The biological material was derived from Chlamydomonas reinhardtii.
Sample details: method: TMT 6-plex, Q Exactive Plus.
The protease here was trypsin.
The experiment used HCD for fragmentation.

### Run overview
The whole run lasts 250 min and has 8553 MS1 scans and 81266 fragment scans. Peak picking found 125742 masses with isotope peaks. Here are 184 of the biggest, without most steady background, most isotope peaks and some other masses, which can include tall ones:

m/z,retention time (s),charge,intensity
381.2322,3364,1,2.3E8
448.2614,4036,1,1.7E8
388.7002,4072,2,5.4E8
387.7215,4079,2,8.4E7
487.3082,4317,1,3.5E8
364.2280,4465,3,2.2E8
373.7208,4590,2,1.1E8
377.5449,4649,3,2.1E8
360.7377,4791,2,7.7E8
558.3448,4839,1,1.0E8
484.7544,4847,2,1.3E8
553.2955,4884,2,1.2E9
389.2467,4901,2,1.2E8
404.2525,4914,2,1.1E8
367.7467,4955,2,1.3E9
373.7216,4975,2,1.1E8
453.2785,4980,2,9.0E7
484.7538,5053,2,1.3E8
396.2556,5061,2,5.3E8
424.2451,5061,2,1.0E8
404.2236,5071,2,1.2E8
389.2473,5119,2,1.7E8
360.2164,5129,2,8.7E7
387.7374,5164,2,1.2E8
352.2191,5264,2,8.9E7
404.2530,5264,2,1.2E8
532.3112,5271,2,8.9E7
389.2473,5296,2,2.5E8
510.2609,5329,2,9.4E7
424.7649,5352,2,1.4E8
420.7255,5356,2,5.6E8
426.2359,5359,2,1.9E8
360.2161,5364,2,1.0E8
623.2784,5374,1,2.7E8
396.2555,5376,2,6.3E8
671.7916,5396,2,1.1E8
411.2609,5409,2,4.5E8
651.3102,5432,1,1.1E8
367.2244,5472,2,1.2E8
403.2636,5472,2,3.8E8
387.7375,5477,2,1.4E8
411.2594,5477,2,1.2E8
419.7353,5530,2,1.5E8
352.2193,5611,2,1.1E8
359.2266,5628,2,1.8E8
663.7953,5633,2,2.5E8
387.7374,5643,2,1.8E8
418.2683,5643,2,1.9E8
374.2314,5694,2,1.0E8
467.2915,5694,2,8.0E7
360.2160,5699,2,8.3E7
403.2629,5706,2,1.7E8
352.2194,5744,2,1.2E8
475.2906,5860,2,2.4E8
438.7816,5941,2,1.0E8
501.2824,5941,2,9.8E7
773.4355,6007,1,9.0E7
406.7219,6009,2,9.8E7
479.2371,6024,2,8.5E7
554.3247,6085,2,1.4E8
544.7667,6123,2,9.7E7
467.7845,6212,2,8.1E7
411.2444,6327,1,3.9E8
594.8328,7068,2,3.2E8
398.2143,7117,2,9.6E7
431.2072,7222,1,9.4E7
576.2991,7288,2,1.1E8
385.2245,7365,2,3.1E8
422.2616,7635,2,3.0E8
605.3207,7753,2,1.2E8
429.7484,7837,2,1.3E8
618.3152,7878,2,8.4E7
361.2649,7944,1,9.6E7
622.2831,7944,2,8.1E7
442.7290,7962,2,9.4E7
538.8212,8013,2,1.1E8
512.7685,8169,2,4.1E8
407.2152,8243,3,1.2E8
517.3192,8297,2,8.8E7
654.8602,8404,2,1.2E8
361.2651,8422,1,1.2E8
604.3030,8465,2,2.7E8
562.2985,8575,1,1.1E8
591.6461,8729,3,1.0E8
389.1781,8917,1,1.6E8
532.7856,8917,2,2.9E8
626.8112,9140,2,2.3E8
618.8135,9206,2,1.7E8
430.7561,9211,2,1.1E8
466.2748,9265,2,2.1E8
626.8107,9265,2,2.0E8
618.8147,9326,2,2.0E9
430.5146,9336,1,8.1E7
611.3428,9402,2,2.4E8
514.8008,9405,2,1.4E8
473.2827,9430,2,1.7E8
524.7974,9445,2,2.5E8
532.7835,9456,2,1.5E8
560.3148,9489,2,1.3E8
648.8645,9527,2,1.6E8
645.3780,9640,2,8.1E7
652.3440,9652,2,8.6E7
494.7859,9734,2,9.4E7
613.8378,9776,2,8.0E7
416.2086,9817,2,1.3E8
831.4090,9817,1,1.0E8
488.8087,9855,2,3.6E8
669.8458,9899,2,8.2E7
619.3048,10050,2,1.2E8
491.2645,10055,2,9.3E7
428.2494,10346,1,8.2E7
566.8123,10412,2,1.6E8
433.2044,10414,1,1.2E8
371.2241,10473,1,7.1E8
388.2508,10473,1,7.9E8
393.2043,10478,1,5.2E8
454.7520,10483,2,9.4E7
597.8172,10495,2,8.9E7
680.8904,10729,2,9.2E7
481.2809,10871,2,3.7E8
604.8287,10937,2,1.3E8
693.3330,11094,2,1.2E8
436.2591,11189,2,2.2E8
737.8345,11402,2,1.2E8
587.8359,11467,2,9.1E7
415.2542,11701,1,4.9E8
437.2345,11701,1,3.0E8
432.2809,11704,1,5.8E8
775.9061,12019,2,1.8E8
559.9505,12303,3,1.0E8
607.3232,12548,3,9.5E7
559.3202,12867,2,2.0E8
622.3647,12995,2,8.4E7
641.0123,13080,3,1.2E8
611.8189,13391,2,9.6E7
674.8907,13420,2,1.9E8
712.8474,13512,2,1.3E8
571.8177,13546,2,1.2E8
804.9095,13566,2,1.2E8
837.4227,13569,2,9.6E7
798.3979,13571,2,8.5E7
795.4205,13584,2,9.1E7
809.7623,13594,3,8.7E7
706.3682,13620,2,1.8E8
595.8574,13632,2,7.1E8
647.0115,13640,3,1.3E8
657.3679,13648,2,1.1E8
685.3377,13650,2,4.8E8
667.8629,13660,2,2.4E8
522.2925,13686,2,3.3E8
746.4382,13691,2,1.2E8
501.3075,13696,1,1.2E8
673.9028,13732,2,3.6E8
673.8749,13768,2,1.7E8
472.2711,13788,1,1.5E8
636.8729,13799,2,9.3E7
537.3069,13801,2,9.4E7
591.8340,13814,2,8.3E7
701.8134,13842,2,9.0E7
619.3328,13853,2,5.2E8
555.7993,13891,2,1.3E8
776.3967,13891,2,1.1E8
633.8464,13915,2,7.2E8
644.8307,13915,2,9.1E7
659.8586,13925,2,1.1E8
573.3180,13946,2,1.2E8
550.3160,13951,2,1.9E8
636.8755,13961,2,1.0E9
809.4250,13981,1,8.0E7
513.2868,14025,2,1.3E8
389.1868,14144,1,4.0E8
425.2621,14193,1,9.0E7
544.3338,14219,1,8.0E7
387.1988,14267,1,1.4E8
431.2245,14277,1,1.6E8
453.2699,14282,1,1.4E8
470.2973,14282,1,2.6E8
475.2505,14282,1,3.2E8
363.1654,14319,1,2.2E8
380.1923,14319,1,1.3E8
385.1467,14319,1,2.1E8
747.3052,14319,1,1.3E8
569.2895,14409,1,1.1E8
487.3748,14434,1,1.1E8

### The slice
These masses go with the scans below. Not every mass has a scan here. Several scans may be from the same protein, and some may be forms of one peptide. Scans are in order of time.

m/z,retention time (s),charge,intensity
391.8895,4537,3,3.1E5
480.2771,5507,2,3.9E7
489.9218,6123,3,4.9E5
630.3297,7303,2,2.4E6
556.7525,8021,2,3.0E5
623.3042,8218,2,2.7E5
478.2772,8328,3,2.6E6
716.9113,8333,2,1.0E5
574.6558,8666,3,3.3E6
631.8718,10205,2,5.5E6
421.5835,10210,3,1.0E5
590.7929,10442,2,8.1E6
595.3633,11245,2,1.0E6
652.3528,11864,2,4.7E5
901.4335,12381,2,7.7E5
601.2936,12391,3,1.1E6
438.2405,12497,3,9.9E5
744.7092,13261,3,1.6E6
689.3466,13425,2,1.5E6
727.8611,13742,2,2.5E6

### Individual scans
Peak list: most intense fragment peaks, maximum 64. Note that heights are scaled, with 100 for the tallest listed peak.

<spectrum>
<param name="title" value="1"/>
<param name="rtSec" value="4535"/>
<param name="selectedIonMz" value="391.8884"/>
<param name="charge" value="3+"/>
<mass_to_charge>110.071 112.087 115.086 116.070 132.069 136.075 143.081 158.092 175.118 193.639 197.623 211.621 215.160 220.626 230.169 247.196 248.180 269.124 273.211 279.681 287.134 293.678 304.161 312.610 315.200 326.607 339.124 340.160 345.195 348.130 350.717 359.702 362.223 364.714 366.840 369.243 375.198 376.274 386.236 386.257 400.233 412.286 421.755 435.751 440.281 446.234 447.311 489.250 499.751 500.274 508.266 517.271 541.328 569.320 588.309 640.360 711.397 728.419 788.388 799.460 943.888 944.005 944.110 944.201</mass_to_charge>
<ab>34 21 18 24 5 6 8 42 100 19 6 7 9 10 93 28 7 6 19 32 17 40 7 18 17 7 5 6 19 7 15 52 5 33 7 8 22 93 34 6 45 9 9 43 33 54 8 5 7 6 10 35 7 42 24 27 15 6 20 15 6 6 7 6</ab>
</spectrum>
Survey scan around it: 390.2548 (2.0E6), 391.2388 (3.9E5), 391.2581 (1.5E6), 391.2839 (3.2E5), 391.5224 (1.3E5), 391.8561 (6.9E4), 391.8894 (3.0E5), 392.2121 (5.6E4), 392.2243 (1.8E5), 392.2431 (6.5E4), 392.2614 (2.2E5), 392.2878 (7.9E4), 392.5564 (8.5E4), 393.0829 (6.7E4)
Fragment assignments: 175.118: y1; 304.161: y2; 375.198: y3; 446.234: y4; 517.271: y5; 588.309: y6; 788.388: y8; 193.639: b1++; 293.678: b3++; 728.419: b5; 364.714: b5++; 799.460: b6; 400.233: b6++; 435.751: b7++; 500.274: b8++; 158.092: y1-NH3; 287.134: y2-NH3; 440.281: b2-NH3; 569.320: b3-NH3; 640.360: b4-NH3; 711.397: b5-NH3; 115.086: int(AA-CO); 143.081: int(AA); 112.087: imm R-NH3; 230.169: tag ion
Top hit: [+229.1629]-RAEAAAAER
Reliability: 95%
Protein: histone deacetylase (CHLRE_11g467785v5, A0A2K3D807)

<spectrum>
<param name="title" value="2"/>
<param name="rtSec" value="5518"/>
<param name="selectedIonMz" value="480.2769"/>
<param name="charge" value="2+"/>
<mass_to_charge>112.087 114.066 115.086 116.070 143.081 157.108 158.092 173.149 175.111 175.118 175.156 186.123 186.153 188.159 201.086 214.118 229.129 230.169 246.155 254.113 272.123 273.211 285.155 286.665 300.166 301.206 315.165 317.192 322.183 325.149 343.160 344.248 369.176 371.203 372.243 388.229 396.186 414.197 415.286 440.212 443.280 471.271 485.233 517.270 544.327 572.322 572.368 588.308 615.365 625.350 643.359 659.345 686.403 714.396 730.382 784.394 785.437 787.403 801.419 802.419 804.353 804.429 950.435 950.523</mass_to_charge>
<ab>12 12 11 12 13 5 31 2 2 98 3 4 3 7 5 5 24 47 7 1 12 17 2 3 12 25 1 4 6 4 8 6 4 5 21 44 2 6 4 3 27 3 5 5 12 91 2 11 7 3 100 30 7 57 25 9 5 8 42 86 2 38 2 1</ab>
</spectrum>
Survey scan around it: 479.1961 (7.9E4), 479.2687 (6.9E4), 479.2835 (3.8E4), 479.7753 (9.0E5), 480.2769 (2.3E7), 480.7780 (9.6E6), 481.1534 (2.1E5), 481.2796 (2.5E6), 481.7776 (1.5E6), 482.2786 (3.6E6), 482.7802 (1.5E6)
Fragment assignments: 175.118: y1; 246.155: y2; 317.192: y3; 388.229: y4; 517.270: y5; 588.308: y6; 659.345: y7; 301.206: b1; 372.243: b2; 443.280: b3; 572.322: b4; 643.359: b5; 714.396: b6; 785.437: b7; 157.108: y1-H2O; 158.092: y1-NH3; 229.129: y2-NH3; 300.166: y3-NH3; 371.203: y4-NH3; 625.350: b5-H2O; 273.211: a1; 344.248: a2; 415.286: a3; 544.327: a4; 615.365: a5; 686.403: a6; 471.271: precursor-H2O++; 115.086: int(AA-CO); 143.081: int(AA); 201.086: int(AE); 214.118: int(AAA); 254.113: int(AAE-H2O); 272.123: int(AAE); 343.160: int(AAEA); 112.087: imm R-NH3; 230.169: tag ion
Top hit: [+229.1629]-AAAEAAAR
Reliability: 98%
Protein: WW domain-containing protein (CHLRE_06g278234v5, A0A2K3DP80)

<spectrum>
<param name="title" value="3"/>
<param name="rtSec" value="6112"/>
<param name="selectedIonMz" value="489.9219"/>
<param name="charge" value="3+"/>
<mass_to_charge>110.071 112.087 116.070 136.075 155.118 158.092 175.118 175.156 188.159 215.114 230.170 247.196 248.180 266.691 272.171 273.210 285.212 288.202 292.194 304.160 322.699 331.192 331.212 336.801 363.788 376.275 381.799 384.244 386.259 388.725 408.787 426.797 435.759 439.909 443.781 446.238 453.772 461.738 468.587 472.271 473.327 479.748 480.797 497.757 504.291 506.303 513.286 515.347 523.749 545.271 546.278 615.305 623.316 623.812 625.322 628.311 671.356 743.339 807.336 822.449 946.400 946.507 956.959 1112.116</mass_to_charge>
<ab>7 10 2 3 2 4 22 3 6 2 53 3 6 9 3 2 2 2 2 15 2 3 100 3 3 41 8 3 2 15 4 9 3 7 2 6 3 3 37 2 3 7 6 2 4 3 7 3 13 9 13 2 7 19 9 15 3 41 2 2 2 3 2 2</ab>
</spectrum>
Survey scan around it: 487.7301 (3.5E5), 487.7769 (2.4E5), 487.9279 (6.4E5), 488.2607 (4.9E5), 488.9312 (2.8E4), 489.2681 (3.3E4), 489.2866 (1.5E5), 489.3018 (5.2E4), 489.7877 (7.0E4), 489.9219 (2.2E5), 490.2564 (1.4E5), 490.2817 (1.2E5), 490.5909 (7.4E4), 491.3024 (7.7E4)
Fragment assignments: 376.275: y1; 266.691: y2++; 331.212: y3++; 388.725: y4++; 446.238: y5++; 546.278: y7++; 807.336: b5; 515.347: y2-NH3; 322.699: y3-NH3++; 384.244: b2-CH4SO; 513.286: b3-CH4SO; 628.311: b4-CH4SO; 743.339: b5-CH4SO; 468.587: precursor-CH4SO+++; 112.087: imm R-NH3; 230.170: tag ion
Top hit: [+229.1629]-M[+15.9949]AEDDERK[+229.1629]
Reliability: 85%
Protein: Elongation factor EF-3 (CHLRE_14g615950v5, A0A2K3CXL2)

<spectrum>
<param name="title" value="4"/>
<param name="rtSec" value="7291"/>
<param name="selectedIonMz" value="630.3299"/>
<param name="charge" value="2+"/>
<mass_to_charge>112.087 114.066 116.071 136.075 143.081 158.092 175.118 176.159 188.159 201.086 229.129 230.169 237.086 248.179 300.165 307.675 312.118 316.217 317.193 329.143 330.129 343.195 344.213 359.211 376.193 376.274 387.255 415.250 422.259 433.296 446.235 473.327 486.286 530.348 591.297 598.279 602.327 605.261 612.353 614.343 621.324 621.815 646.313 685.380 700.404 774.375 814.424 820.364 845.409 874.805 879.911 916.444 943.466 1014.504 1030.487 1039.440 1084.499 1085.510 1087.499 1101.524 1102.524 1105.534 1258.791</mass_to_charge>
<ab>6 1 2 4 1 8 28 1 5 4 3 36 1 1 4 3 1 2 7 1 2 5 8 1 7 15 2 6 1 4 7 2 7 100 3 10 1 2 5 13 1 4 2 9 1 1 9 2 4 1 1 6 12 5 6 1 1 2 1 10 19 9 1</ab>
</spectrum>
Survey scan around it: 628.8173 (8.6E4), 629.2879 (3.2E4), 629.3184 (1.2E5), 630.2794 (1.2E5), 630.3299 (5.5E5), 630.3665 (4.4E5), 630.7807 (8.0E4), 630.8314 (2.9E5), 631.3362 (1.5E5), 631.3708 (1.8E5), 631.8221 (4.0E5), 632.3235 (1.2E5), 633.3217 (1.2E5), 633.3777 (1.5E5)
Fragment assignments: 175.118: y1; 317.193: y3; 446.235: y4; 646.313: y6; 774.375: y7; 845.409: y8; 916.444: y9; 344.213: b1; 415.250: b2; 486.286: b3; 614.343: b4; 685.380: b5; 814.424: b6; 943.466: b7; 1014.504: b8; 158.092: y1-NH3; 229.129: y2-NH3; 300.165: y3-NH3; 316.217: a1; 387.255: a2; 621.324: precursor-H2O++; 621.815: precursor-NH3++; 312.118: int(AEE-H2O); 329.143: int(QAE); 330.129: int(AEE); 112.087: imm R-NH3; 230.169: tag ion
Top hit: [+229.1629]-NAAQAEEAAR
Reliability: 99%
Protein: WW domain-containing protein (CHLRE_06g278234v5, A0A2K3DP80)

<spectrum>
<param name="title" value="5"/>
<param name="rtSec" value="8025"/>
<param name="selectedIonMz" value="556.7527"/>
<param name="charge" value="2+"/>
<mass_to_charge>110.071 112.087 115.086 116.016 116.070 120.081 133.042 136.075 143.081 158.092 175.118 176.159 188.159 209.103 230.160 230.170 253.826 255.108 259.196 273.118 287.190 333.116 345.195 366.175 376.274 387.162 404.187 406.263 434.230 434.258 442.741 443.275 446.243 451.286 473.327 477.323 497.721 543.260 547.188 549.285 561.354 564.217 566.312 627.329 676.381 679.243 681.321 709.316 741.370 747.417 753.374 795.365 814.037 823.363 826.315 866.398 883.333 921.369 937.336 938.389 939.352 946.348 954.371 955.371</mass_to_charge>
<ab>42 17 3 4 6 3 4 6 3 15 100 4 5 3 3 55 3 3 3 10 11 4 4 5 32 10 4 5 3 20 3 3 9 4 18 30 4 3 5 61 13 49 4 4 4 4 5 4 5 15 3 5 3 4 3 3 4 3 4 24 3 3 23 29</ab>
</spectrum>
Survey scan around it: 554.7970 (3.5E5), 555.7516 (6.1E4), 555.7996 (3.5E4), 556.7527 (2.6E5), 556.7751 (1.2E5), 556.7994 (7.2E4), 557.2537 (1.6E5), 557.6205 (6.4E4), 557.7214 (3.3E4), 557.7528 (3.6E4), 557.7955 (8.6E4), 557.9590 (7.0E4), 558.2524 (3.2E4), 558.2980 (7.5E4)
Fragment assignments: 175.118: y1; 404.187: y3; 564.217: y4; 679.243: y5; 826.315: y6; 287.190: b1; 434.258: b2; 549.285: b3; 709.316: b4; 823.363: b5; 938.389: b6; 158.092: y1-NH3; 273.118: y2-NH3; 387.162: y3-NH3; 547.188: y4-NH3; 259.196: a1; 406.263: a2; 681.321: a4; 795.365: a5; 112.087: imm R-NH3; 120.081: imm F; 133.042: imm C(cam); 230.170: tag ion
Top hit: [+229.1629]-GFDC[+57.0215]NDR
Reliability: 99%
Protein: MYND-type domain-containing protein (CHLRE_17g729550v5, A0A2K3CQV2)

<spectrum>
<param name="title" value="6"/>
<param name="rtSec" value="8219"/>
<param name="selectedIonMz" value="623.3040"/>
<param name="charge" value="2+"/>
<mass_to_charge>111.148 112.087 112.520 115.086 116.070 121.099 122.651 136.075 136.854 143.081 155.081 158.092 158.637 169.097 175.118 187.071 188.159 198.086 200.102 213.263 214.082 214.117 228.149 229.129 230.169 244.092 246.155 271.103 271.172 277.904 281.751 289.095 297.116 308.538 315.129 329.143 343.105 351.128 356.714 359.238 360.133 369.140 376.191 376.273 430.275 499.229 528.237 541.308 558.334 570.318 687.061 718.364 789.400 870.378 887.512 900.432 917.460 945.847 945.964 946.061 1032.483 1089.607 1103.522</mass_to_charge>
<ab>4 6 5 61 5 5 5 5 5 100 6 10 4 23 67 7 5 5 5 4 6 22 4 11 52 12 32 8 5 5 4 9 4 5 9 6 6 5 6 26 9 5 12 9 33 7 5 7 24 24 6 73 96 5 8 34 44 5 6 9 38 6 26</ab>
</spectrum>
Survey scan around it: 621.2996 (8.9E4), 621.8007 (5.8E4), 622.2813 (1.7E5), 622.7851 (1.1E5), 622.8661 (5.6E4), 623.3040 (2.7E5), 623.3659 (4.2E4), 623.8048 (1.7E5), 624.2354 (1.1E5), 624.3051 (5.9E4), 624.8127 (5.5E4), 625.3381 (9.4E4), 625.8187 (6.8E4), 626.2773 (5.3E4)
Fragment assignments: 175.118: y1; 246.155: y2; 359.238: y3; 430.275: y4; 558.334: y5; 718.364: y6; 789.400: y7; 917.460: y8; 1032.483: y9; 1103.522: y10; 143.081: b2; 214.117: b3; 329.143: b4; 528.237: b6; 158.092: y1-NH3; 229.129: y2-NH3; 541.308: y5-NH3; 900.432: y8-NH3; 115.086: a2; 187.071: int(AD); 200.102: int(QA); 244.092: int(DQ); 289.095: int(C[+57.0215]Q); 315.129: int(ADQ); 360.133: int(QAC[+57.0215]); 112.087: imm R-NH3
Top hit: AAADQAC[+57.0215]QALAR
Reliability: 99%
Protein: Elongation factor EF-3 (CHLRE_14g615950v5, A0A2K3CXL2)

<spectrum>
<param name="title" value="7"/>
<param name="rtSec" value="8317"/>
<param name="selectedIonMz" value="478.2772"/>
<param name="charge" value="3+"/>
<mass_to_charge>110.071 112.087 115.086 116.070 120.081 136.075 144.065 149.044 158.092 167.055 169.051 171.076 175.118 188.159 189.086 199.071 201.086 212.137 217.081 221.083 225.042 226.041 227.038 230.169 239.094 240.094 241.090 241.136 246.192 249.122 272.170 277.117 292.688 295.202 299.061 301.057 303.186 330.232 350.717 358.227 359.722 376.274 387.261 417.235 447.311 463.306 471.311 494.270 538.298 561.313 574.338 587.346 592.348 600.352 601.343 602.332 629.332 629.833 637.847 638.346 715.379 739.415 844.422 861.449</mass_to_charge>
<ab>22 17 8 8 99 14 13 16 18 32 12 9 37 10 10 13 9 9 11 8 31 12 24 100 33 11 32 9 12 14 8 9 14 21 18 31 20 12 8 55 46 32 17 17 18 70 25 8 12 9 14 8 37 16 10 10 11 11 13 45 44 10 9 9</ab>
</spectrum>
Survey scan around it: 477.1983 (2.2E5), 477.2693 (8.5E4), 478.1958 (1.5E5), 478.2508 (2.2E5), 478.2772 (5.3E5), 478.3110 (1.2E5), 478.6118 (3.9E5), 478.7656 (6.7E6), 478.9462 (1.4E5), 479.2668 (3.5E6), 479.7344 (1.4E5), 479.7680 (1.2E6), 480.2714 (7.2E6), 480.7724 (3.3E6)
Fragment assignments: 175.118: y1; 295.202: y3++; 359.722: y4++; 417.235: y5++; 538.298: y7++; 358.227: b1; 471.311: b2; 600.352: b3; 715.379: b4; 844.422: b5; 601.343: b6++; 158.092: y1-NH3; 350.717: y4-H2O++; 330.232: a1; 602.332: int(DEK[+229.1629]); 112.087: imm R-NH3; 230.169: tag ion
Top hit: [+229.1629]-QLEDEK[+229.1629]GR
Reliability: 99%
Protein: WW domain-containing protein (CHLRE_06g278234v5, A0A2K3DP80)

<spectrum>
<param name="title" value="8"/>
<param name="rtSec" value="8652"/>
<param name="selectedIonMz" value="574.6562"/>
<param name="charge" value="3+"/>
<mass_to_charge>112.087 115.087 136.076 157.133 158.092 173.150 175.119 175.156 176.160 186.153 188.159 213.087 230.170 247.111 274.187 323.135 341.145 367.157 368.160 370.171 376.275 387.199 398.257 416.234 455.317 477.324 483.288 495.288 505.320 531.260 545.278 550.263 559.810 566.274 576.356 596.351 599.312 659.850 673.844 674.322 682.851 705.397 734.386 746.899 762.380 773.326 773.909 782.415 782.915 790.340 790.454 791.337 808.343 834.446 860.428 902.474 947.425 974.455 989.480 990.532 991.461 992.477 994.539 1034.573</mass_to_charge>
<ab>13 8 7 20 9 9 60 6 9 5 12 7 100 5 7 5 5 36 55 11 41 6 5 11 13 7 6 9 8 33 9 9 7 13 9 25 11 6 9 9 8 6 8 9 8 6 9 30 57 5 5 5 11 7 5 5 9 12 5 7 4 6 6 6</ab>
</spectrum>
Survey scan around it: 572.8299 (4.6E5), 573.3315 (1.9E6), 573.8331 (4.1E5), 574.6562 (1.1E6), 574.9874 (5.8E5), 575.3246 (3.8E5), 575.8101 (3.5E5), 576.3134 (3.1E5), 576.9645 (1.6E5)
Fragment assignments: 376.275: y1; 505.320: y2; 576.356: y3; 705.397: y4; 834.446: y5; 596.351: y6++; 416.234: b2; 531.260: b3; 673.844: b8++; 230.170: tag ion
Top hit: [+229.1629]-GEDK[+229.1629]EEAEK[+229.1629]
Reliability: 99%
Protein: Elongation factor EF-3 (CHLRE_14g615950v5, A0A2K3CXL2)

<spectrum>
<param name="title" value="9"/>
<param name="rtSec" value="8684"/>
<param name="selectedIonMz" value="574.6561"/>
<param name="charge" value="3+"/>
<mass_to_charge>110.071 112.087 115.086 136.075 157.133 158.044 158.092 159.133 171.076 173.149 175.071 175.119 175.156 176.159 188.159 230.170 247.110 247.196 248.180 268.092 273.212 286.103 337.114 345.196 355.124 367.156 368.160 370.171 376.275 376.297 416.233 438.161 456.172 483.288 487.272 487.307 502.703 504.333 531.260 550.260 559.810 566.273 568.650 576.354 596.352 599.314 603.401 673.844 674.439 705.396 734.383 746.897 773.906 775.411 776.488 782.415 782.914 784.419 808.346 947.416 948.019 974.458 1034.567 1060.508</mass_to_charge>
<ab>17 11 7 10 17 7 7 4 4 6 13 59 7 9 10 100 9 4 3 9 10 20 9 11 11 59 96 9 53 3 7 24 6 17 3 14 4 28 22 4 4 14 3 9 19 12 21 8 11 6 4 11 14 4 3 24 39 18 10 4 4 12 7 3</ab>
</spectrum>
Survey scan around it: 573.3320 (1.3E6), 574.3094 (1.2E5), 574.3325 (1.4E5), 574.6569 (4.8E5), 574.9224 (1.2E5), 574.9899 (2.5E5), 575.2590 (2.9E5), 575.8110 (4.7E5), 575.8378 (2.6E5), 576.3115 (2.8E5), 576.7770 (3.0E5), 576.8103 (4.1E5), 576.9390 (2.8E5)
The same precursor as scan 8. Shared peaks include that scan's b2, b3, b8++, y1, y3, y4 and y6++.
Fragment assignments: 376.275: y1; 576.354: y3; 705.396: y4; 596.352: y6++; 416.233: b2; 531.260: b3; 673.844: b8++; 487.307: y2-H2O; 568.650: precursor-H2O+++; 230.170: tag ion
Top hit: [+229.1629]-GEDK[+229.1629]EEAEK[+229.1629]
Reliability: 90%
Protein: Elongation factor EF-3 (CHLRE_14g615950v5, A0A2K3CXL2)

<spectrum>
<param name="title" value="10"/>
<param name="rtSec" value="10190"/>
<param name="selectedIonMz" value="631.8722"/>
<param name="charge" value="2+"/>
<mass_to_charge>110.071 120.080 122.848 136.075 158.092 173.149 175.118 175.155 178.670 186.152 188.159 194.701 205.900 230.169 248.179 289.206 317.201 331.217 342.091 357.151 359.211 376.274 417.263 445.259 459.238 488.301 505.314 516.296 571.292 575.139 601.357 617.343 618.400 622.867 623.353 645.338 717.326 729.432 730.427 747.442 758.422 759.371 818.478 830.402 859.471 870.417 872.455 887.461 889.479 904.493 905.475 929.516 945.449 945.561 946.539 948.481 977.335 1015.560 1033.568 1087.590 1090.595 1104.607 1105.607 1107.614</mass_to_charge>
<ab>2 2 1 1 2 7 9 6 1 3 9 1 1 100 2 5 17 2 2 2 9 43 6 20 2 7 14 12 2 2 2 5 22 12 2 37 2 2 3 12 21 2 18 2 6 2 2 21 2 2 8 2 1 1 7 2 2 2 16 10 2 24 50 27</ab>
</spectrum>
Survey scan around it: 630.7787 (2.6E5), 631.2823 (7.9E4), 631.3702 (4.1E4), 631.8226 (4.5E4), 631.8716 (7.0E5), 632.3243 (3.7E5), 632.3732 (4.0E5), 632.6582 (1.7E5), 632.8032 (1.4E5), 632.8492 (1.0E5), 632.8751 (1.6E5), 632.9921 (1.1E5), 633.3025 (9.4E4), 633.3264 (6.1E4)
Fragment assignments: 376.274: y1; 505.314: y2; 618.400: y3; 747.442: y4; 818.478: y5; 946.539: y6; 317.201: b1; 445.259: b2; 516.296: b3; 645.338: b4; 758.422: b5; 887.461: b6; 729.432: y4-H2O; 929.516: y6-NH3; 289.206: a1; 417.263: a2; 488.301: a3; 617.343: a4; 730.427: a5; 859.471: a6; 622.867: precursor-H2O++; 623.353: precursor-NH3++; 230.169: tag ion
Top hit: [+229.1629]-SQAELEK[+229.1629]
Reliability: 99%
Protein: WW domain-containing protein (CHLRE_06g278234v5, A0A2K3DP80)

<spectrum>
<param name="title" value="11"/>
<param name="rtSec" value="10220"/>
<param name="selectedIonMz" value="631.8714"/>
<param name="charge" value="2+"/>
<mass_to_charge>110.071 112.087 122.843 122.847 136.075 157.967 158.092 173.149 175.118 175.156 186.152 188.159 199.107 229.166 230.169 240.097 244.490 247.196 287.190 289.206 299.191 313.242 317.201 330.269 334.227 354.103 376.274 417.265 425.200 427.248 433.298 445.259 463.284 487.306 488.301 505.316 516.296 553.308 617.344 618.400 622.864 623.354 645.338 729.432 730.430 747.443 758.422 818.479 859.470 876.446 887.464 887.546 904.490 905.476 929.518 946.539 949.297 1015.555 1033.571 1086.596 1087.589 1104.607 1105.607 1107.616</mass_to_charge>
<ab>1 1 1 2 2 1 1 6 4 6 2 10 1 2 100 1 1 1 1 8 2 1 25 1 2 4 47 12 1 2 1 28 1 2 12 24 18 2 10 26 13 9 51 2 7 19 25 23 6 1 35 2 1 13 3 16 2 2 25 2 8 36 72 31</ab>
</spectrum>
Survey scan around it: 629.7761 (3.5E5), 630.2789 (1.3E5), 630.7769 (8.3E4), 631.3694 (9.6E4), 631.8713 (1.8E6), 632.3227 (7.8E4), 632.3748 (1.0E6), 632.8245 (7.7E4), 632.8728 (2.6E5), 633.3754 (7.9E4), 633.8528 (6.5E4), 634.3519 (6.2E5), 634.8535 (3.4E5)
The same precursor as scan 10. Recurring here: that scan's b5, b6, y1, y2, y3, y4, y5 and y6.
Fragment assignments: 376.274: y1; 505.316: y2; 618.400: y3; 747.443: y4; 818.479: y5; 946.539: y6; 317.201: b1; 445.259: b2; 516.296: b3; 645.338: b4; 758.422: b5; 887.464: b6; 487.306: y2-H2O; 729.432: y4-H2O; 929.518: y6-NH3; 427.248: b2-H2O; 289.206: a1; 417.265: a2; 488.301: a3; 617.344: a4; 730.430: a5; 859.470: a6; 622.864: precursor-H2O++; 623.354: precursor-NH3++; 230.169: tag ion
Top hit: [+229.1629]-SQAELEK[+229.1629]
Reliability: 99%
Protein: WW domain-containing protein (CHLRE_06g278234v5, A0A2K3DP80)

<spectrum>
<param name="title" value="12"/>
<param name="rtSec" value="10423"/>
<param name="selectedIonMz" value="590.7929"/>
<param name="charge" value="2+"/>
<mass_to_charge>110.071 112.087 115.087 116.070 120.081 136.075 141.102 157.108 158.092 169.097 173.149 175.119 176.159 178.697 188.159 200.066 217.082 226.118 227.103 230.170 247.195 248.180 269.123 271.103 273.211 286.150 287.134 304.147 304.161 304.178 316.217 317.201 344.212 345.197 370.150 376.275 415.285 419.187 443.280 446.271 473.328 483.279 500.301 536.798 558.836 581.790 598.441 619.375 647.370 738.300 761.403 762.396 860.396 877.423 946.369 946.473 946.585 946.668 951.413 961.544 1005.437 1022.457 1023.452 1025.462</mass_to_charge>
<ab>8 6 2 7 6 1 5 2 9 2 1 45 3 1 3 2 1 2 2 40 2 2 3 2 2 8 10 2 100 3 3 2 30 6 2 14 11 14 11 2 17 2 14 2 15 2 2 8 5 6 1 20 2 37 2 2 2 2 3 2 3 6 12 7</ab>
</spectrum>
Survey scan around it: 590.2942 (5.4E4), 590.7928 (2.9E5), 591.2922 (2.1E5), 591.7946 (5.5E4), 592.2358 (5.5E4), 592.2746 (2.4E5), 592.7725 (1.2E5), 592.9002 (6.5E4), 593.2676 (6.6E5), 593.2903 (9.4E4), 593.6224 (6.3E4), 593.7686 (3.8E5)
Fragment assignments: 175.119: y1; 304.161: y2; 419.187: y3; 738.300: y6; 344.212: b1; 443.280: b2; 500.301: b3; 647.370: b4; 762.396: b5; 877.423: b6; 157.108: y1-H2O; 158.092: y1-NH3; 286.150: y2-H2O; 287.134: y2-NH3; 483.279: b3-NH3; 860.396: b6-NH3; 316.217: a1; 415.285: a2; 619.375: a4; 581.790: precursor-H2O++; 112.087: imm R-NH3; 120.081: imm F; 230.170: tag ion
Top hit: [+229.1629]-NVGFDDER
Reliability: 99%
Protein: Elongation factor EF-3 (CHLRE_14g615950v5, A0A2K3CXL2)

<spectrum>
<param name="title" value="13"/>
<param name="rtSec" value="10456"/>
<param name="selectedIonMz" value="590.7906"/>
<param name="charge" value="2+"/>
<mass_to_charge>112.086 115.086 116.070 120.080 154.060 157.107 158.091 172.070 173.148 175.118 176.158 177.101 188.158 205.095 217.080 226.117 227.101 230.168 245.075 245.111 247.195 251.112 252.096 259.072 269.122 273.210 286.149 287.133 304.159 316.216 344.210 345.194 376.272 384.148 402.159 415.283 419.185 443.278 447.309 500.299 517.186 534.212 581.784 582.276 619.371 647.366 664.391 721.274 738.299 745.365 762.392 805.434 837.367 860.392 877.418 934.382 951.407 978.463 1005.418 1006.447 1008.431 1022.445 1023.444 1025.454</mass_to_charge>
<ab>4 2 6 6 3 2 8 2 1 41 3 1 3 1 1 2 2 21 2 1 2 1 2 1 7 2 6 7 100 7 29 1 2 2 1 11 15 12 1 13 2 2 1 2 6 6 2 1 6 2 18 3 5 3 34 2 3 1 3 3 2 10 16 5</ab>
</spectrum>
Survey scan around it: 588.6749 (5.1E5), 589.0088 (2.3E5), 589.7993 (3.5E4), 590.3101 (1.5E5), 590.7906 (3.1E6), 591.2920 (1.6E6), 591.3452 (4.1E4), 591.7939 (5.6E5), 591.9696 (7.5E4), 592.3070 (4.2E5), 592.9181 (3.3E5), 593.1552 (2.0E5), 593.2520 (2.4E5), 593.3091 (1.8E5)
Same precursor as scan 12. Recurring here: that scan's b3, b4, b5, b6, y1, y2, y3 and y6.
Fragment assignments: 175.118: y1; 304.159: y2; 419.185: y3; 534.212: y4; 738.299: y6; 837.367: y7; 344.210: b1; 443.278: b2; 500.299: b3; 647.366: b4; 762.392: b5; 877.418: b6; 157.107: y1-H2O; 158.091: y1-NH3; 286.149: y2-H2O; 287.133: y2-NH3; 402.159: y3-NH3; 517.186: y4-NH3; 721.274: y6-NH3; 745.365: b5-NH3; 860.392: b6-NH3; 316.216: a1; 415.283: a2; 619.371: a4; 581.784: precursor-H2O++; 582.276: precursor-NH3++; 177.101: int(GF-CO); 205.095: int(GF); 217.080: int(DE-CO); 245.075: int(DE); 112.086: imm R-NH3; 120.080: imm F; 230.168: tag ion
Top hit: [+229.1629]-NVGFDDER
Reliability: 90%
Protein: Elongation factor EF-3 (CHLRE_14g615950v5, A0A2K3CXL2)

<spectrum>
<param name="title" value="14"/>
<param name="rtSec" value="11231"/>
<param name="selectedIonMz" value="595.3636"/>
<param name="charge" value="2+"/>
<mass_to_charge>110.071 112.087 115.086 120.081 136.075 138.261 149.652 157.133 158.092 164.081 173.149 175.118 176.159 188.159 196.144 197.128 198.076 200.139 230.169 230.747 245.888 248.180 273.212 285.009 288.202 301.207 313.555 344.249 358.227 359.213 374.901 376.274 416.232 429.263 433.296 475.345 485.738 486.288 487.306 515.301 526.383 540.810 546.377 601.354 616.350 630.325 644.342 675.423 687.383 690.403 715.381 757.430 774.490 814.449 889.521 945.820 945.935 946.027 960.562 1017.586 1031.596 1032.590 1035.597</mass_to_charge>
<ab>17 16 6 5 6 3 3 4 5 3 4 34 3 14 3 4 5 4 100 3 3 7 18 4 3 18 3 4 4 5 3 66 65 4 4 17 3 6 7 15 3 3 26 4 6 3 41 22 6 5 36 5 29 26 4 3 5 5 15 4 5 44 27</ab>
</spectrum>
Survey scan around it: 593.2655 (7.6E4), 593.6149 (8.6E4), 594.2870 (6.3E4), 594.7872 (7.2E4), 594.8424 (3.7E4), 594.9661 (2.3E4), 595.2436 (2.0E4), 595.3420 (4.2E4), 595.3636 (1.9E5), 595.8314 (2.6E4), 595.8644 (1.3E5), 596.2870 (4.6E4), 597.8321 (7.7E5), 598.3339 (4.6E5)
Fragment assignments: 376.274: y1; 475.345: y2; 546.377: y3; 675.423: y4; 774.490: y5; 889.521: y6; 301.207: b1; 416.232: b2; 515.301: b3; 644.342: b4; 715.381: b5; 814.449: b6; 273.212: a1; 487.306: a3; 616.350: a4; 687.383: a5; 230.169: tag ion
Top hit: [+229.1629]-ADVEAVK[+229.1629]
Reliability: 99%
Protein: Uncharacterized protein (CHLRE_09g409600v5, A0A2K3DFJ1)

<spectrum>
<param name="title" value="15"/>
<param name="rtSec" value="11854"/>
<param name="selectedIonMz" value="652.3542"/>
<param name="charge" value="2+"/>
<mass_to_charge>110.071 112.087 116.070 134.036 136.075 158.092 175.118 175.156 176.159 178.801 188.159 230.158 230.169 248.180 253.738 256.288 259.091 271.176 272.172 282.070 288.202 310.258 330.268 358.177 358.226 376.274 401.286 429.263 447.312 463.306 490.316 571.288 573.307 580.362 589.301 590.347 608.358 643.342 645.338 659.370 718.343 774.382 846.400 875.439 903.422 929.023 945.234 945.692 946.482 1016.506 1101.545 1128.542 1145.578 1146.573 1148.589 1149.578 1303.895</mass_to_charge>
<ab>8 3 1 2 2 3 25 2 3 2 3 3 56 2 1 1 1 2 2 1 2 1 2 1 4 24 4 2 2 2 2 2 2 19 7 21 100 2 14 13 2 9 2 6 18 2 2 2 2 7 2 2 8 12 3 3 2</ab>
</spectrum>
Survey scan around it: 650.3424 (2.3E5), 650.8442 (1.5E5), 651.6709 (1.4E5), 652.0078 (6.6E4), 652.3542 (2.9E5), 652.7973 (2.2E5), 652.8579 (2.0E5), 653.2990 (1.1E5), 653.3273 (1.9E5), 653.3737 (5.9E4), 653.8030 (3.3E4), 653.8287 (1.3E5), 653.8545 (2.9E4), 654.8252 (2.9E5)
Fragment assignments: 175.118: y1; 288.202: y2; 401.286: y3; 659.370: y5; 875.439: y7; 946.482: y8; 358.226: b1; 429.263: b2; 645.338: b4; 774.382: b5; 903.422: b6; 1016.506: b7; 158.092: y1-NH3; 271.176: y2-NH3; 643.342: precursor-H2O++; 112.087: imm R-NH3; 230.169: tag ion
Top hit: [+229.1629]-QATDEELLR
Reliability: 99%
Protein: histone deacetylase (CHLRE_11g467785v5, A0A2K3D807)

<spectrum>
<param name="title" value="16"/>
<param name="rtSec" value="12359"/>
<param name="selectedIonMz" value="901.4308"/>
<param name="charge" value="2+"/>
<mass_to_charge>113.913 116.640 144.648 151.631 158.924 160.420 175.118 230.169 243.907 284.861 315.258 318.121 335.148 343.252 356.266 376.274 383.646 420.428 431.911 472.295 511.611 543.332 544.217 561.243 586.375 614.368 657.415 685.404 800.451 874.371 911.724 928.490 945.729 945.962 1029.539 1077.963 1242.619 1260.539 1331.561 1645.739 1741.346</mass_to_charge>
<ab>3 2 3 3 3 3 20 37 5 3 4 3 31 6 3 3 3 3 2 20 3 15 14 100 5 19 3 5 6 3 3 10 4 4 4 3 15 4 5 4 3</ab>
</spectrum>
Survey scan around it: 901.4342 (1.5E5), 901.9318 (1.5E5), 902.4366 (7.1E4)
Fragment assignments: 175.118: y1; 335.148: y2; 561.243: y4; 874.371: y7; 343.252: b1; 472.295: b2; 543.332: b3; 614.368: b4; 685.404: b5; 928.490: b7; 1029.539: b8; 318.121: y2-NH3; 544.217: y4-NH3; 315.258: a1; 586.375: a4; 657.415: a5; 230.169: tag ion
Top hit: [+229.1629]-LEAAANETPDPEC[+57.0215]R
Reliability: 99%
Protein: Elongation factor EF-3 (CHLRE_14g615950v5, A0A2K3CXL2)

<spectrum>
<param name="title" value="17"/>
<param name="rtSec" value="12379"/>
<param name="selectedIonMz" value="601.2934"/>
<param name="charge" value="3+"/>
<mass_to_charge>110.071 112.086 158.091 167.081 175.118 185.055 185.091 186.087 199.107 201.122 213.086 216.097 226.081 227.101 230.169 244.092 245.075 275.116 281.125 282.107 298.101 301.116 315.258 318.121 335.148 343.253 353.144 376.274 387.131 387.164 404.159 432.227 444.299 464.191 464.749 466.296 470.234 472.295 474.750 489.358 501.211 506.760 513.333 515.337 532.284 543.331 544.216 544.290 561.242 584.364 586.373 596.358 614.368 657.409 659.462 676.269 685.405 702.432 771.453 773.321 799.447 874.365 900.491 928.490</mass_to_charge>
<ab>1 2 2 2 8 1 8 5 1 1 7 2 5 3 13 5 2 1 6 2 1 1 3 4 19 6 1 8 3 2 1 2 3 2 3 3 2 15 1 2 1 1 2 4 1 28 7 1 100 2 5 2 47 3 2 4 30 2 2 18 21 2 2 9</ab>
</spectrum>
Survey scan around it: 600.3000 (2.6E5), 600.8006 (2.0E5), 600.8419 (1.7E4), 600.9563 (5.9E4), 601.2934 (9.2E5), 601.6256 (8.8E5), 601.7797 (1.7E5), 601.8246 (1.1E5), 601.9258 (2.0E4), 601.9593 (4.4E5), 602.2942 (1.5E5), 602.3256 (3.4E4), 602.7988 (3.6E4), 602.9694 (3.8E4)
Same neutral mass as scan 16, in a different charge state and at about the same time. The peaks in common include scan 16's b3, b4, b5, b7, y1, y2, y4 and y7.
Fragment assignments: 175.118: y1; 335.148: y2; 464.191: y3; 561.242: y4; 281.125: y4++; 676.269: y5; 773.321: y6; 387.164: y6++; 874.365: y7; 343.253: b1; 472.295: b2; 543.331: b3; 614.368: b4; 685.405: b5; 799.447: b6; 928.490: b7; 158.091: y1-NH3; 318.121: y2-NH3; 544.216: y4-NH3; 596.358: b4-H2O; 315.258: a1; 444.299: a2; 515.337: a3; 586.373: a4; 657.409: a5; 771.453: a6; 900.491: a7; 185.091: int(PD-CO); 186.087: int(AN); 199.107: int(TP); 213.086: int(PD); 216.097: int(NE-CO); 226.081: int(NE-H2O); 227.101: int(PE); 244.092: int(NE); 387.131: int(PEC[+57.0215]); 112.086: imm R-NH3; 230.169: tag ion
Top hit: [+229.1629]-LEAAANETPDPEC[+57.0215]R
Reliability: 99%
Protein: Elongation factor EF-3 (CHLRE_14g615950v5, A0A2K3CXL2)

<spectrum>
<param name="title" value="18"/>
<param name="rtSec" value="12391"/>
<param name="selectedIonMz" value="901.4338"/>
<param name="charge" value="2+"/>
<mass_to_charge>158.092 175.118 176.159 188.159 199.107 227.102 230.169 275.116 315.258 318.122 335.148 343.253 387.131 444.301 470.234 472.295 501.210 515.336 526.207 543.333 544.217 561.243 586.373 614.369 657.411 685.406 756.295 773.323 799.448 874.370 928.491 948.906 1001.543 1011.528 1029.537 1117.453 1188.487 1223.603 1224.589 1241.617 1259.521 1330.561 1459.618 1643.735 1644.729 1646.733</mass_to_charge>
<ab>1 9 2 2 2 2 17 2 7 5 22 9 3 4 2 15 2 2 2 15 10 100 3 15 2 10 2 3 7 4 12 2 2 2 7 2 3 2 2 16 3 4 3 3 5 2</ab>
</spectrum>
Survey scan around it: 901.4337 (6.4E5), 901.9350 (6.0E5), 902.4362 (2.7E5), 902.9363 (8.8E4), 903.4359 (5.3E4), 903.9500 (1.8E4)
Same neutral mass as scan 17, in a different charge state and at about the same time. Shared peaks include that scan's b5, b6, b7, y1, y2, y4, y6 and y7.
Fragment assignments: 175.118: y1; 335.148: y2; 561.243: y4; 773.323: y6; 874.370: y7; 1117.453: y9; 1188.487: y10; 1259.521: y11; 1330.561: y12; 1459.618: y13; 343.253: b1; 472.295: b2; 543.333: b3; 614.369: b4; 685.406: b5; 799.448: b6; 928.491: b7; 1029.537: b8; 1241.617: b10; 158.092: y1-NH3; 318.122: y2-NH3; 544.217: y4-NH3; 756.295: y6-NH3; 1011.528: b8-H2O; 1223.603: b10-H2O; 1224.589: b10-NH3; 315.258: a1; 444.301: a2; 515.336: a3; 586.373: a4; 657.411: a5; 1001.543: a8; 199.107: int(TP); 227.102: int(PE); 387.131: int(PEC[+57.0215]); 230.169: tag ion
Top hit: [+229.1629]-LEAAANETPDPEC[+57.0215]R
Reliability: 99%
Protein: Elongation factor EF-3 (CHLRE_14g615950v5, A0A2K3CXL2)

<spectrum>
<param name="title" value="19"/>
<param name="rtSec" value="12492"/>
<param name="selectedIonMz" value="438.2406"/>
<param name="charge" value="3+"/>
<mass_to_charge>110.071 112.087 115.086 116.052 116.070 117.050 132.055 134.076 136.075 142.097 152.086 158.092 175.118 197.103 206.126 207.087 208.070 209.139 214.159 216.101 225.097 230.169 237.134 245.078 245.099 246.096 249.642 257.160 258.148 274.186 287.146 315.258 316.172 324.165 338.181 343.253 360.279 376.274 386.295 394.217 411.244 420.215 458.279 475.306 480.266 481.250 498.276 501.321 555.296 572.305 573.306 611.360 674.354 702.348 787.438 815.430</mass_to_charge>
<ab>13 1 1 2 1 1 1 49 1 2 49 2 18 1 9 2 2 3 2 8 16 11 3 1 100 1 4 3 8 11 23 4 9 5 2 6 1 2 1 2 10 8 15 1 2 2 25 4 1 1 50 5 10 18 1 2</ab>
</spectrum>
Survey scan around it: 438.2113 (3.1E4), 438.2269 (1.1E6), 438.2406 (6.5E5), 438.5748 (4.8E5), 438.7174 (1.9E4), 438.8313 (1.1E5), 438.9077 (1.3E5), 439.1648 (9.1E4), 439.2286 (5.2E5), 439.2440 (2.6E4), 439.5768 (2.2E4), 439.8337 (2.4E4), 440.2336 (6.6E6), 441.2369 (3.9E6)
Fragment assignments: 175.118: y1; 274.186: y2; 411.244: y3; 206.126: y3++; 498.276: y4; 249.642: y4++; 611.360: y5; 343.253: b1; 458.279: b2; 573.306: b3; 702.348: b4; 815.430: b5; 158.092: y1-NH3; 257.160: y2-NH3; 394.217: y3-NH3; 480.266: y4-H2O; 481.250: y4-NH3; 555.296: b3-H2O; 315.258: a1; 674.354: a4; 787.438: a5; 324.165: int(SHV); 338.181: int(LSH); 110.071: imm H; 112.087: imm R-NH3; 230.169: tag ion
Top hit: [+229.1629]-LDDELSHVR
Reliability: 99%
Protein: WW domain-containing protein (CHLRE_06g278234v5, A0A2K3DP80)

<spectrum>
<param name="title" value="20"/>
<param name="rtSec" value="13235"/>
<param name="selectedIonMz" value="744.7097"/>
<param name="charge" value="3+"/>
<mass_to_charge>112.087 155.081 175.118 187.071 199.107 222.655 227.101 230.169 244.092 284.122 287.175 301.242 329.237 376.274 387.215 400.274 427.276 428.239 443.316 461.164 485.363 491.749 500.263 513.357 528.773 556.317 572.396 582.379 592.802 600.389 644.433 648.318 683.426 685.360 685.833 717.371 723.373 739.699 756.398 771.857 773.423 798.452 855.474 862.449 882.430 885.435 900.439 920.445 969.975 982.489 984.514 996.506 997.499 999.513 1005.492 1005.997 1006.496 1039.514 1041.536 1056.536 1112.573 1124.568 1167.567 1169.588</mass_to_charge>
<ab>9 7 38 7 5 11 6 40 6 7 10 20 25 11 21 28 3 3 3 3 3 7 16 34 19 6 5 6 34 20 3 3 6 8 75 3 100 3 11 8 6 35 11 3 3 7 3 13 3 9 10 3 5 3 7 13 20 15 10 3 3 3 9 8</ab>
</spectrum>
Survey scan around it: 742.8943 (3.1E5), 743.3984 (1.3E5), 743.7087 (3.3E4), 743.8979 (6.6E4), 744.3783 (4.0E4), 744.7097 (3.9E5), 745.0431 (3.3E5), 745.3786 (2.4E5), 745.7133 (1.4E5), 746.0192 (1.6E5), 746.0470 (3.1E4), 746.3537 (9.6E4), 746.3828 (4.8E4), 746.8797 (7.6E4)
Fragment assignments: 175.118: y1; 222.655: y3++; 287.175: y4++; 773.423: y6; 387.215: y6++; 999.513: y8; 500.263: y8++; 1056.536: y9; 528.773: y9++; 592.802: y11++; 685.833: y13++; 329.237: b1; 400.274: b2; 513.357: b3; 600.389: b4; 862.449: b6; 427.276: y3-NH3; 556.317: y4-NH3; 685.360: y5-NH3; 756.398: y6-NH3; 885.435: y7-NH3; 982.489: y8-NH3; 491.749: y8-NH3++; 1039.514: y9-NH3; 1167.567: y11-NH3; 648.318: y12-H2O++; 582.379: b4-H2O; 683.426: b5-CH4SO; 798.452: b6-CH4SO; 855.474: b7-CH4SO; 984.514: b8-CH4SO; 1041.536: b9-CH4SO; 1112.573: b10-CH4SO; 1169.588: b11-CH4SO; 301.242: a1; 485.363: a3; 572.396: a4; 723.373: precursor-CH4SO+++; 155.081: int(GP); 187.071: int(GE); 199.107: int(PE-CO); 227.101: int(PE); 244.092: int(GEG); 284.122: int(GPE); 112.087: imm R-NH3; 230.169: tag ion
Top hit: [+229.1629]-VALSM[+15.9949]DGEGAGPEAEELRR
Reliability: 99%
Protein: WW domain-containing protein (CHLRE_06g278234v5, A0A2K3DP80)

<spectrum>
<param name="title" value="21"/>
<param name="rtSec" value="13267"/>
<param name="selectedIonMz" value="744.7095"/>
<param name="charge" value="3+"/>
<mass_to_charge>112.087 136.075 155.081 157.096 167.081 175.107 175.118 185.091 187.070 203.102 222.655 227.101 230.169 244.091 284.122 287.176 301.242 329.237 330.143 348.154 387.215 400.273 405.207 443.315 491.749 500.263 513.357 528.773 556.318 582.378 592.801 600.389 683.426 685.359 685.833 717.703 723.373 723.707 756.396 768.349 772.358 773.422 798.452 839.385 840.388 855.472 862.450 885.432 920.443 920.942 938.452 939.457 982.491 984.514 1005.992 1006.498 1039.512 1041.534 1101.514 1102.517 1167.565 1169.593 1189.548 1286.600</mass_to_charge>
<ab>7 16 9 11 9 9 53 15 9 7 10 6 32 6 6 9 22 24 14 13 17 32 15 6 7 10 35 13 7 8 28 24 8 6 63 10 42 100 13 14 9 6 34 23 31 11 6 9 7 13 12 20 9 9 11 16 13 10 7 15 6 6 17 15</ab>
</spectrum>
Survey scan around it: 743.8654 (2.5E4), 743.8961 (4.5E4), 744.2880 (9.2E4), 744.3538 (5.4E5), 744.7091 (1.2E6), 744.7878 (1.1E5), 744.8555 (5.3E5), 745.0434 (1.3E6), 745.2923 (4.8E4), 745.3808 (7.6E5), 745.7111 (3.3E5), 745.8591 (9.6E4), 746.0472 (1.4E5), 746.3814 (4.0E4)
Same precursor as scan 20. Recurring here: scan 20's y3++, y4++, y6, y6++, y8++, y9++, y11++ and y13++.
Fragment assignments: 175.118: y1; 222.655: y3++; 287.176: y4++; 773.422: y6; 387.215: y6++; 500.263: y8++; 528.773: y9++; 592.801: y11++; 685.833: y13++; 329.237: b1; 400.273: b2; 513.357: b3; 600.389: b4; 862.450: b6; 556.318: y4-NH3; 685.359: y5-NH3; 756.396: y6-NH3; 885.432: y7-NH3; 982.491: y8-NH3; 491.749: y8-NH3++; 1039.512: y9-NH3; 1167.565: y11-NH3; 582.378: b4-H2O; 683.426: b5-CH4SO; 798.452: b6-CH4SO; 855.472: b7-CH4SO; 984.514: b8-CH4SO; 1041.534: b9-CH4SO; 1169.593: b11-CH4SO; 301.242: a1; 723.373: precursor-CH4SO+++; 155.081: int(GP); 187.070: int(GE); 227.101: int(PE); 244.091: int(GEG); 284.122: int(GPE); 112.087: imm R-NH3; 230.169: tag ion; 723.707: precursor-CH4SO+++ iso1
Top hit: [+229.1629]-VALSM[+15.9949]DGEGAGPEAEELRR
Reliability: 99%
Protein: WW domain-containing protein (CHLRE_06g278234v5, A0A2K3DP80)

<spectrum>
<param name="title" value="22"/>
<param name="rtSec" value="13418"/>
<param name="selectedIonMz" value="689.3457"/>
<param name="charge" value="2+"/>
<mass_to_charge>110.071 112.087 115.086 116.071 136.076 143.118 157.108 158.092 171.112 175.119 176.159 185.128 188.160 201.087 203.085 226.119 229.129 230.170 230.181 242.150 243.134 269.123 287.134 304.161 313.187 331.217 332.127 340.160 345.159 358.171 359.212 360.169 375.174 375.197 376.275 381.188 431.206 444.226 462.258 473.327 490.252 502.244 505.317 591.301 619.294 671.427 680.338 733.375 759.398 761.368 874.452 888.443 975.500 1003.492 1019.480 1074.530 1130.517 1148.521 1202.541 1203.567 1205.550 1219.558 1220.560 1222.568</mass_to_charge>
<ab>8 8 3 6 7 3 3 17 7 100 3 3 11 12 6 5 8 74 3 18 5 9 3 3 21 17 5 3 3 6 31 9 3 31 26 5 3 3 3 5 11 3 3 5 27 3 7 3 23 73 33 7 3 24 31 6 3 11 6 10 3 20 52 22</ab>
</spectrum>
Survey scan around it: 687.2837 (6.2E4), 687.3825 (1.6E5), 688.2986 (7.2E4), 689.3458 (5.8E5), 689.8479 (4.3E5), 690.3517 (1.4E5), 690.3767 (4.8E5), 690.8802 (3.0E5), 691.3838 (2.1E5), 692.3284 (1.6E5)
Fragment assignments: 175.119: y1; 304.161: y2; 375.197: y3; 759.398: y7; 888.443: y8; 1019.480: y9; 359.212: b1; 490.252: b2; 619.294: b3; 761.368: b5; 874.452: b6; 1003.492: b7; 1074.530: b8; 1203.567: b9; 157.108: y1-H2O; 158.092: y1-NH3; 287.134: y2-NH3; 358.171: y3-NH3; 331.217: a1; 462.258: a2; 591.301: a3; 733.375: a5; 975.500: a7; 680.338: precursor-H2O++; 185.128: int(AL); 201.087: int(EA); 243.134: int(LE); 332.127: int(MEA); 112.087: imm R-NH3; 230.170: tag ion
Top hit: [+229.1629]-EMEAALEAER
Reliability: 99%
Protein: WW domain-containing protein (CHLRE_06g278234v5, A0A2K3DP80)

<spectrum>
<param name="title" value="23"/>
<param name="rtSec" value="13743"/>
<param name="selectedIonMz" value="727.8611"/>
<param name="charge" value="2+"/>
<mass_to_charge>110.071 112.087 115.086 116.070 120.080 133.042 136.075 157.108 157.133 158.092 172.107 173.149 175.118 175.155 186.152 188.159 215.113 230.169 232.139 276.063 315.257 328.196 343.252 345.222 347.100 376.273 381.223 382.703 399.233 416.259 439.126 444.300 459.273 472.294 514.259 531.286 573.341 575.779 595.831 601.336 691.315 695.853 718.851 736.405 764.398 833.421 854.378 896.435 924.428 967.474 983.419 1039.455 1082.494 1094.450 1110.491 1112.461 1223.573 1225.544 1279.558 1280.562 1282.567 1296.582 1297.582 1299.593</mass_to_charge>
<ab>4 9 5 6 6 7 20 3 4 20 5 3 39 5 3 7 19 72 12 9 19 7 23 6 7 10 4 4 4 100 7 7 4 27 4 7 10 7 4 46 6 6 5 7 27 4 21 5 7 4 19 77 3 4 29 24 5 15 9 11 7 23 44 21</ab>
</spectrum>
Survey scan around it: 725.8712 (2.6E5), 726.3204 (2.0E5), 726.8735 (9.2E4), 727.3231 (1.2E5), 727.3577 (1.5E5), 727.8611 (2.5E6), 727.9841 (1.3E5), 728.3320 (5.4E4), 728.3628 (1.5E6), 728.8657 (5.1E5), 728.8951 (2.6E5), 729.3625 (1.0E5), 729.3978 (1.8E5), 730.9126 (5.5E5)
Fragment assignments: 175.118: y1; 232.139: y2; 345.222: y3; 416.259: y4; 531.286: y5; 691.315: y6; 854.378: y7; 983.419: y8; 1112.461: y9; 343.252: b1; 472.294: b2; 601.336: b3; 764.398: b4; 924.428: b5; 1039.455: b6; 1110.491: b7; 1223.573: b8; 157.108: y1-H2O; 158.092: y1-NH3; 215.113: y2-NH3; 328.196: y3-NH3; 399.233: y4-NH3; 514.259: y5-NH3; 1094.450: y9-H2O; 315.257: a1; 444.300: a2; 573.341: a3; 736.405: a4; 896.435: a5; 1082.494: a7; 718.851: precursor-H2O++; 276.063: int(C[+57.0215]D); 347.100: int(C[+57.0215]DA); 439.126: int(YC[+57.0215]D); 112.087: imm R-NH3; 133.042: imm C(cam); 136.075: imm Y; 230.169: tag ion
Top hit: [+229.1629]-LEEYC[+57.0215]DALGR
Reliability: 99%
Protein: WW domain-containing protein (CHLRE_06g278234v5, A0A2K3DP80)

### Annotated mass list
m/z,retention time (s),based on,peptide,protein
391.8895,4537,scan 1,[+229.1629]-RAEAAAAER,histone deacetylase (A0A2K3D807)
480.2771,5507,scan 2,[+229.1629]-AAAEAAAR,WW domain-containing protein (A0A2K3DP80)
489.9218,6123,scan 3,[+229.1629]-M[+15.9949]AEDDERK[+229.1629],Elongation factor EF-3 (A0A2K3CXL2)
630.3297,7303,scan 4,[+229.1629]-NAAQAEEAAR,WW domain-containing protein (A0A2K3DP80)
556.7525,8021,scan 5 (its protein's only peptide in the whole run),[+229.1629]-GFDC[+57.0215]NDR,MYND-type domain-containing protein (A0A2K3CQV2) (rests on one peptide)
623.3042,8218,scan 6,AAADQAC[+57.0215]QALAR,Elongation factor EF-3 (A0A2K3CXL2)
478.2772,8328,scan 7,[+229.1629]-QLEDEK[+229.1629]GR,WW domain-containing protein (A0A2K3DP80)
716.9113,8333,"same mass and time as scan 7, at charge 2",[+229.1629]-QLEDEK[+229.1629]GR,WW domain-containing protein (A0A2K3DP80)
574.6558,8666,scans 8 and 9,[+229.1629]-GEDK[+229.1629]EEAEK[+229.1629],Elongation factor EF-3 (A0A2K3CXL2)
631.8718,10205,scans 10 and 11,[+229.1629]-SQAELEK[+229.1629],WW domain-containing protein (A0A2K3DP80)
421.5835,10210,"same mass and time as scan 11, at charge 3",[+229.1629]-SQAELEK[+229.1629],WW domain-containing protein (A0A2K3DP80)
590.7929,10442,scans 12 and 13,[+229.1629]-NVGFDDER,Elongation factor EF-3 (A0A2K3CXL2)
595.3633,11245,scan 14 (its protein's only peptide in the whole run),[+229.1629]-ADVEAVK[+229.1629],Uncharacterized protein (A0A2K3DFJ1) (rests on one peptide)
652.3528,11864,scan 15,[+229.1629]-QATDEELLR,histone deacetylase (A0A2K3D807)
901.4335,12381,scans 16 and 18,[+229.1629]-LEAAANETPDPEC[+57.0215]R,Elongation factor EF-3 (A0A2K3CXL2)
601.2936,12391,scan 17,[+229.1629]-LEAAANETPDPEC[+57.0215]R,Elongation factor EF-3 (A0A2K3CXL2)
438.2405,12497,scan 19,[+229.1629]-LDDELSHVR,WW domain-containing protein (A0A2K3DP80)
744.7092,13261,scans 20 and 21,[+229.1629]-VALSM[+15.9949]DGEGAGPEAEELRR,WW domain-containing protein (A0A2K3DP80)
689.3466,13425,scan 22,[+229.1629]-EMEAALEAER,WW domain-containing protein (A0A2K3DP80)
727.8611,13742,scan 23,[+229.1629]-LEEYC[+57.0215]DALGR,WW domain-containing protein (A0A2K3DP80)

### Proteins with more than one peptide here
- Scans 1 and 15: 2 peptides of histone deacetylase (CHLRE_11g467785v5, A0A2K3D807). These scans cover residues 40-48 and 385-393 of its 551 residues.
- Scans 2, 4, 7, 10, 11, 19, 20, 21, 22 and 23: 8 peptides of WW domain-containing protein (CHLRE_06g278234v5, A0A2K3DP80). These scans cover residues 201-210, 361-368, 588-606, 669-678, 770-779, 791-807 and 827-833 of its 1079 residues.
- Scans 3, 6, 8, 9, 12, 13, 16, 17 and 18: 5 peptides of Elongation factor EF-3 (CHLRE_14g615950v5, A0A2K3CXL2). These scans cover residues 187-198, 372-385, 407-414, 623-630 and 859-867 of its 1073 residues.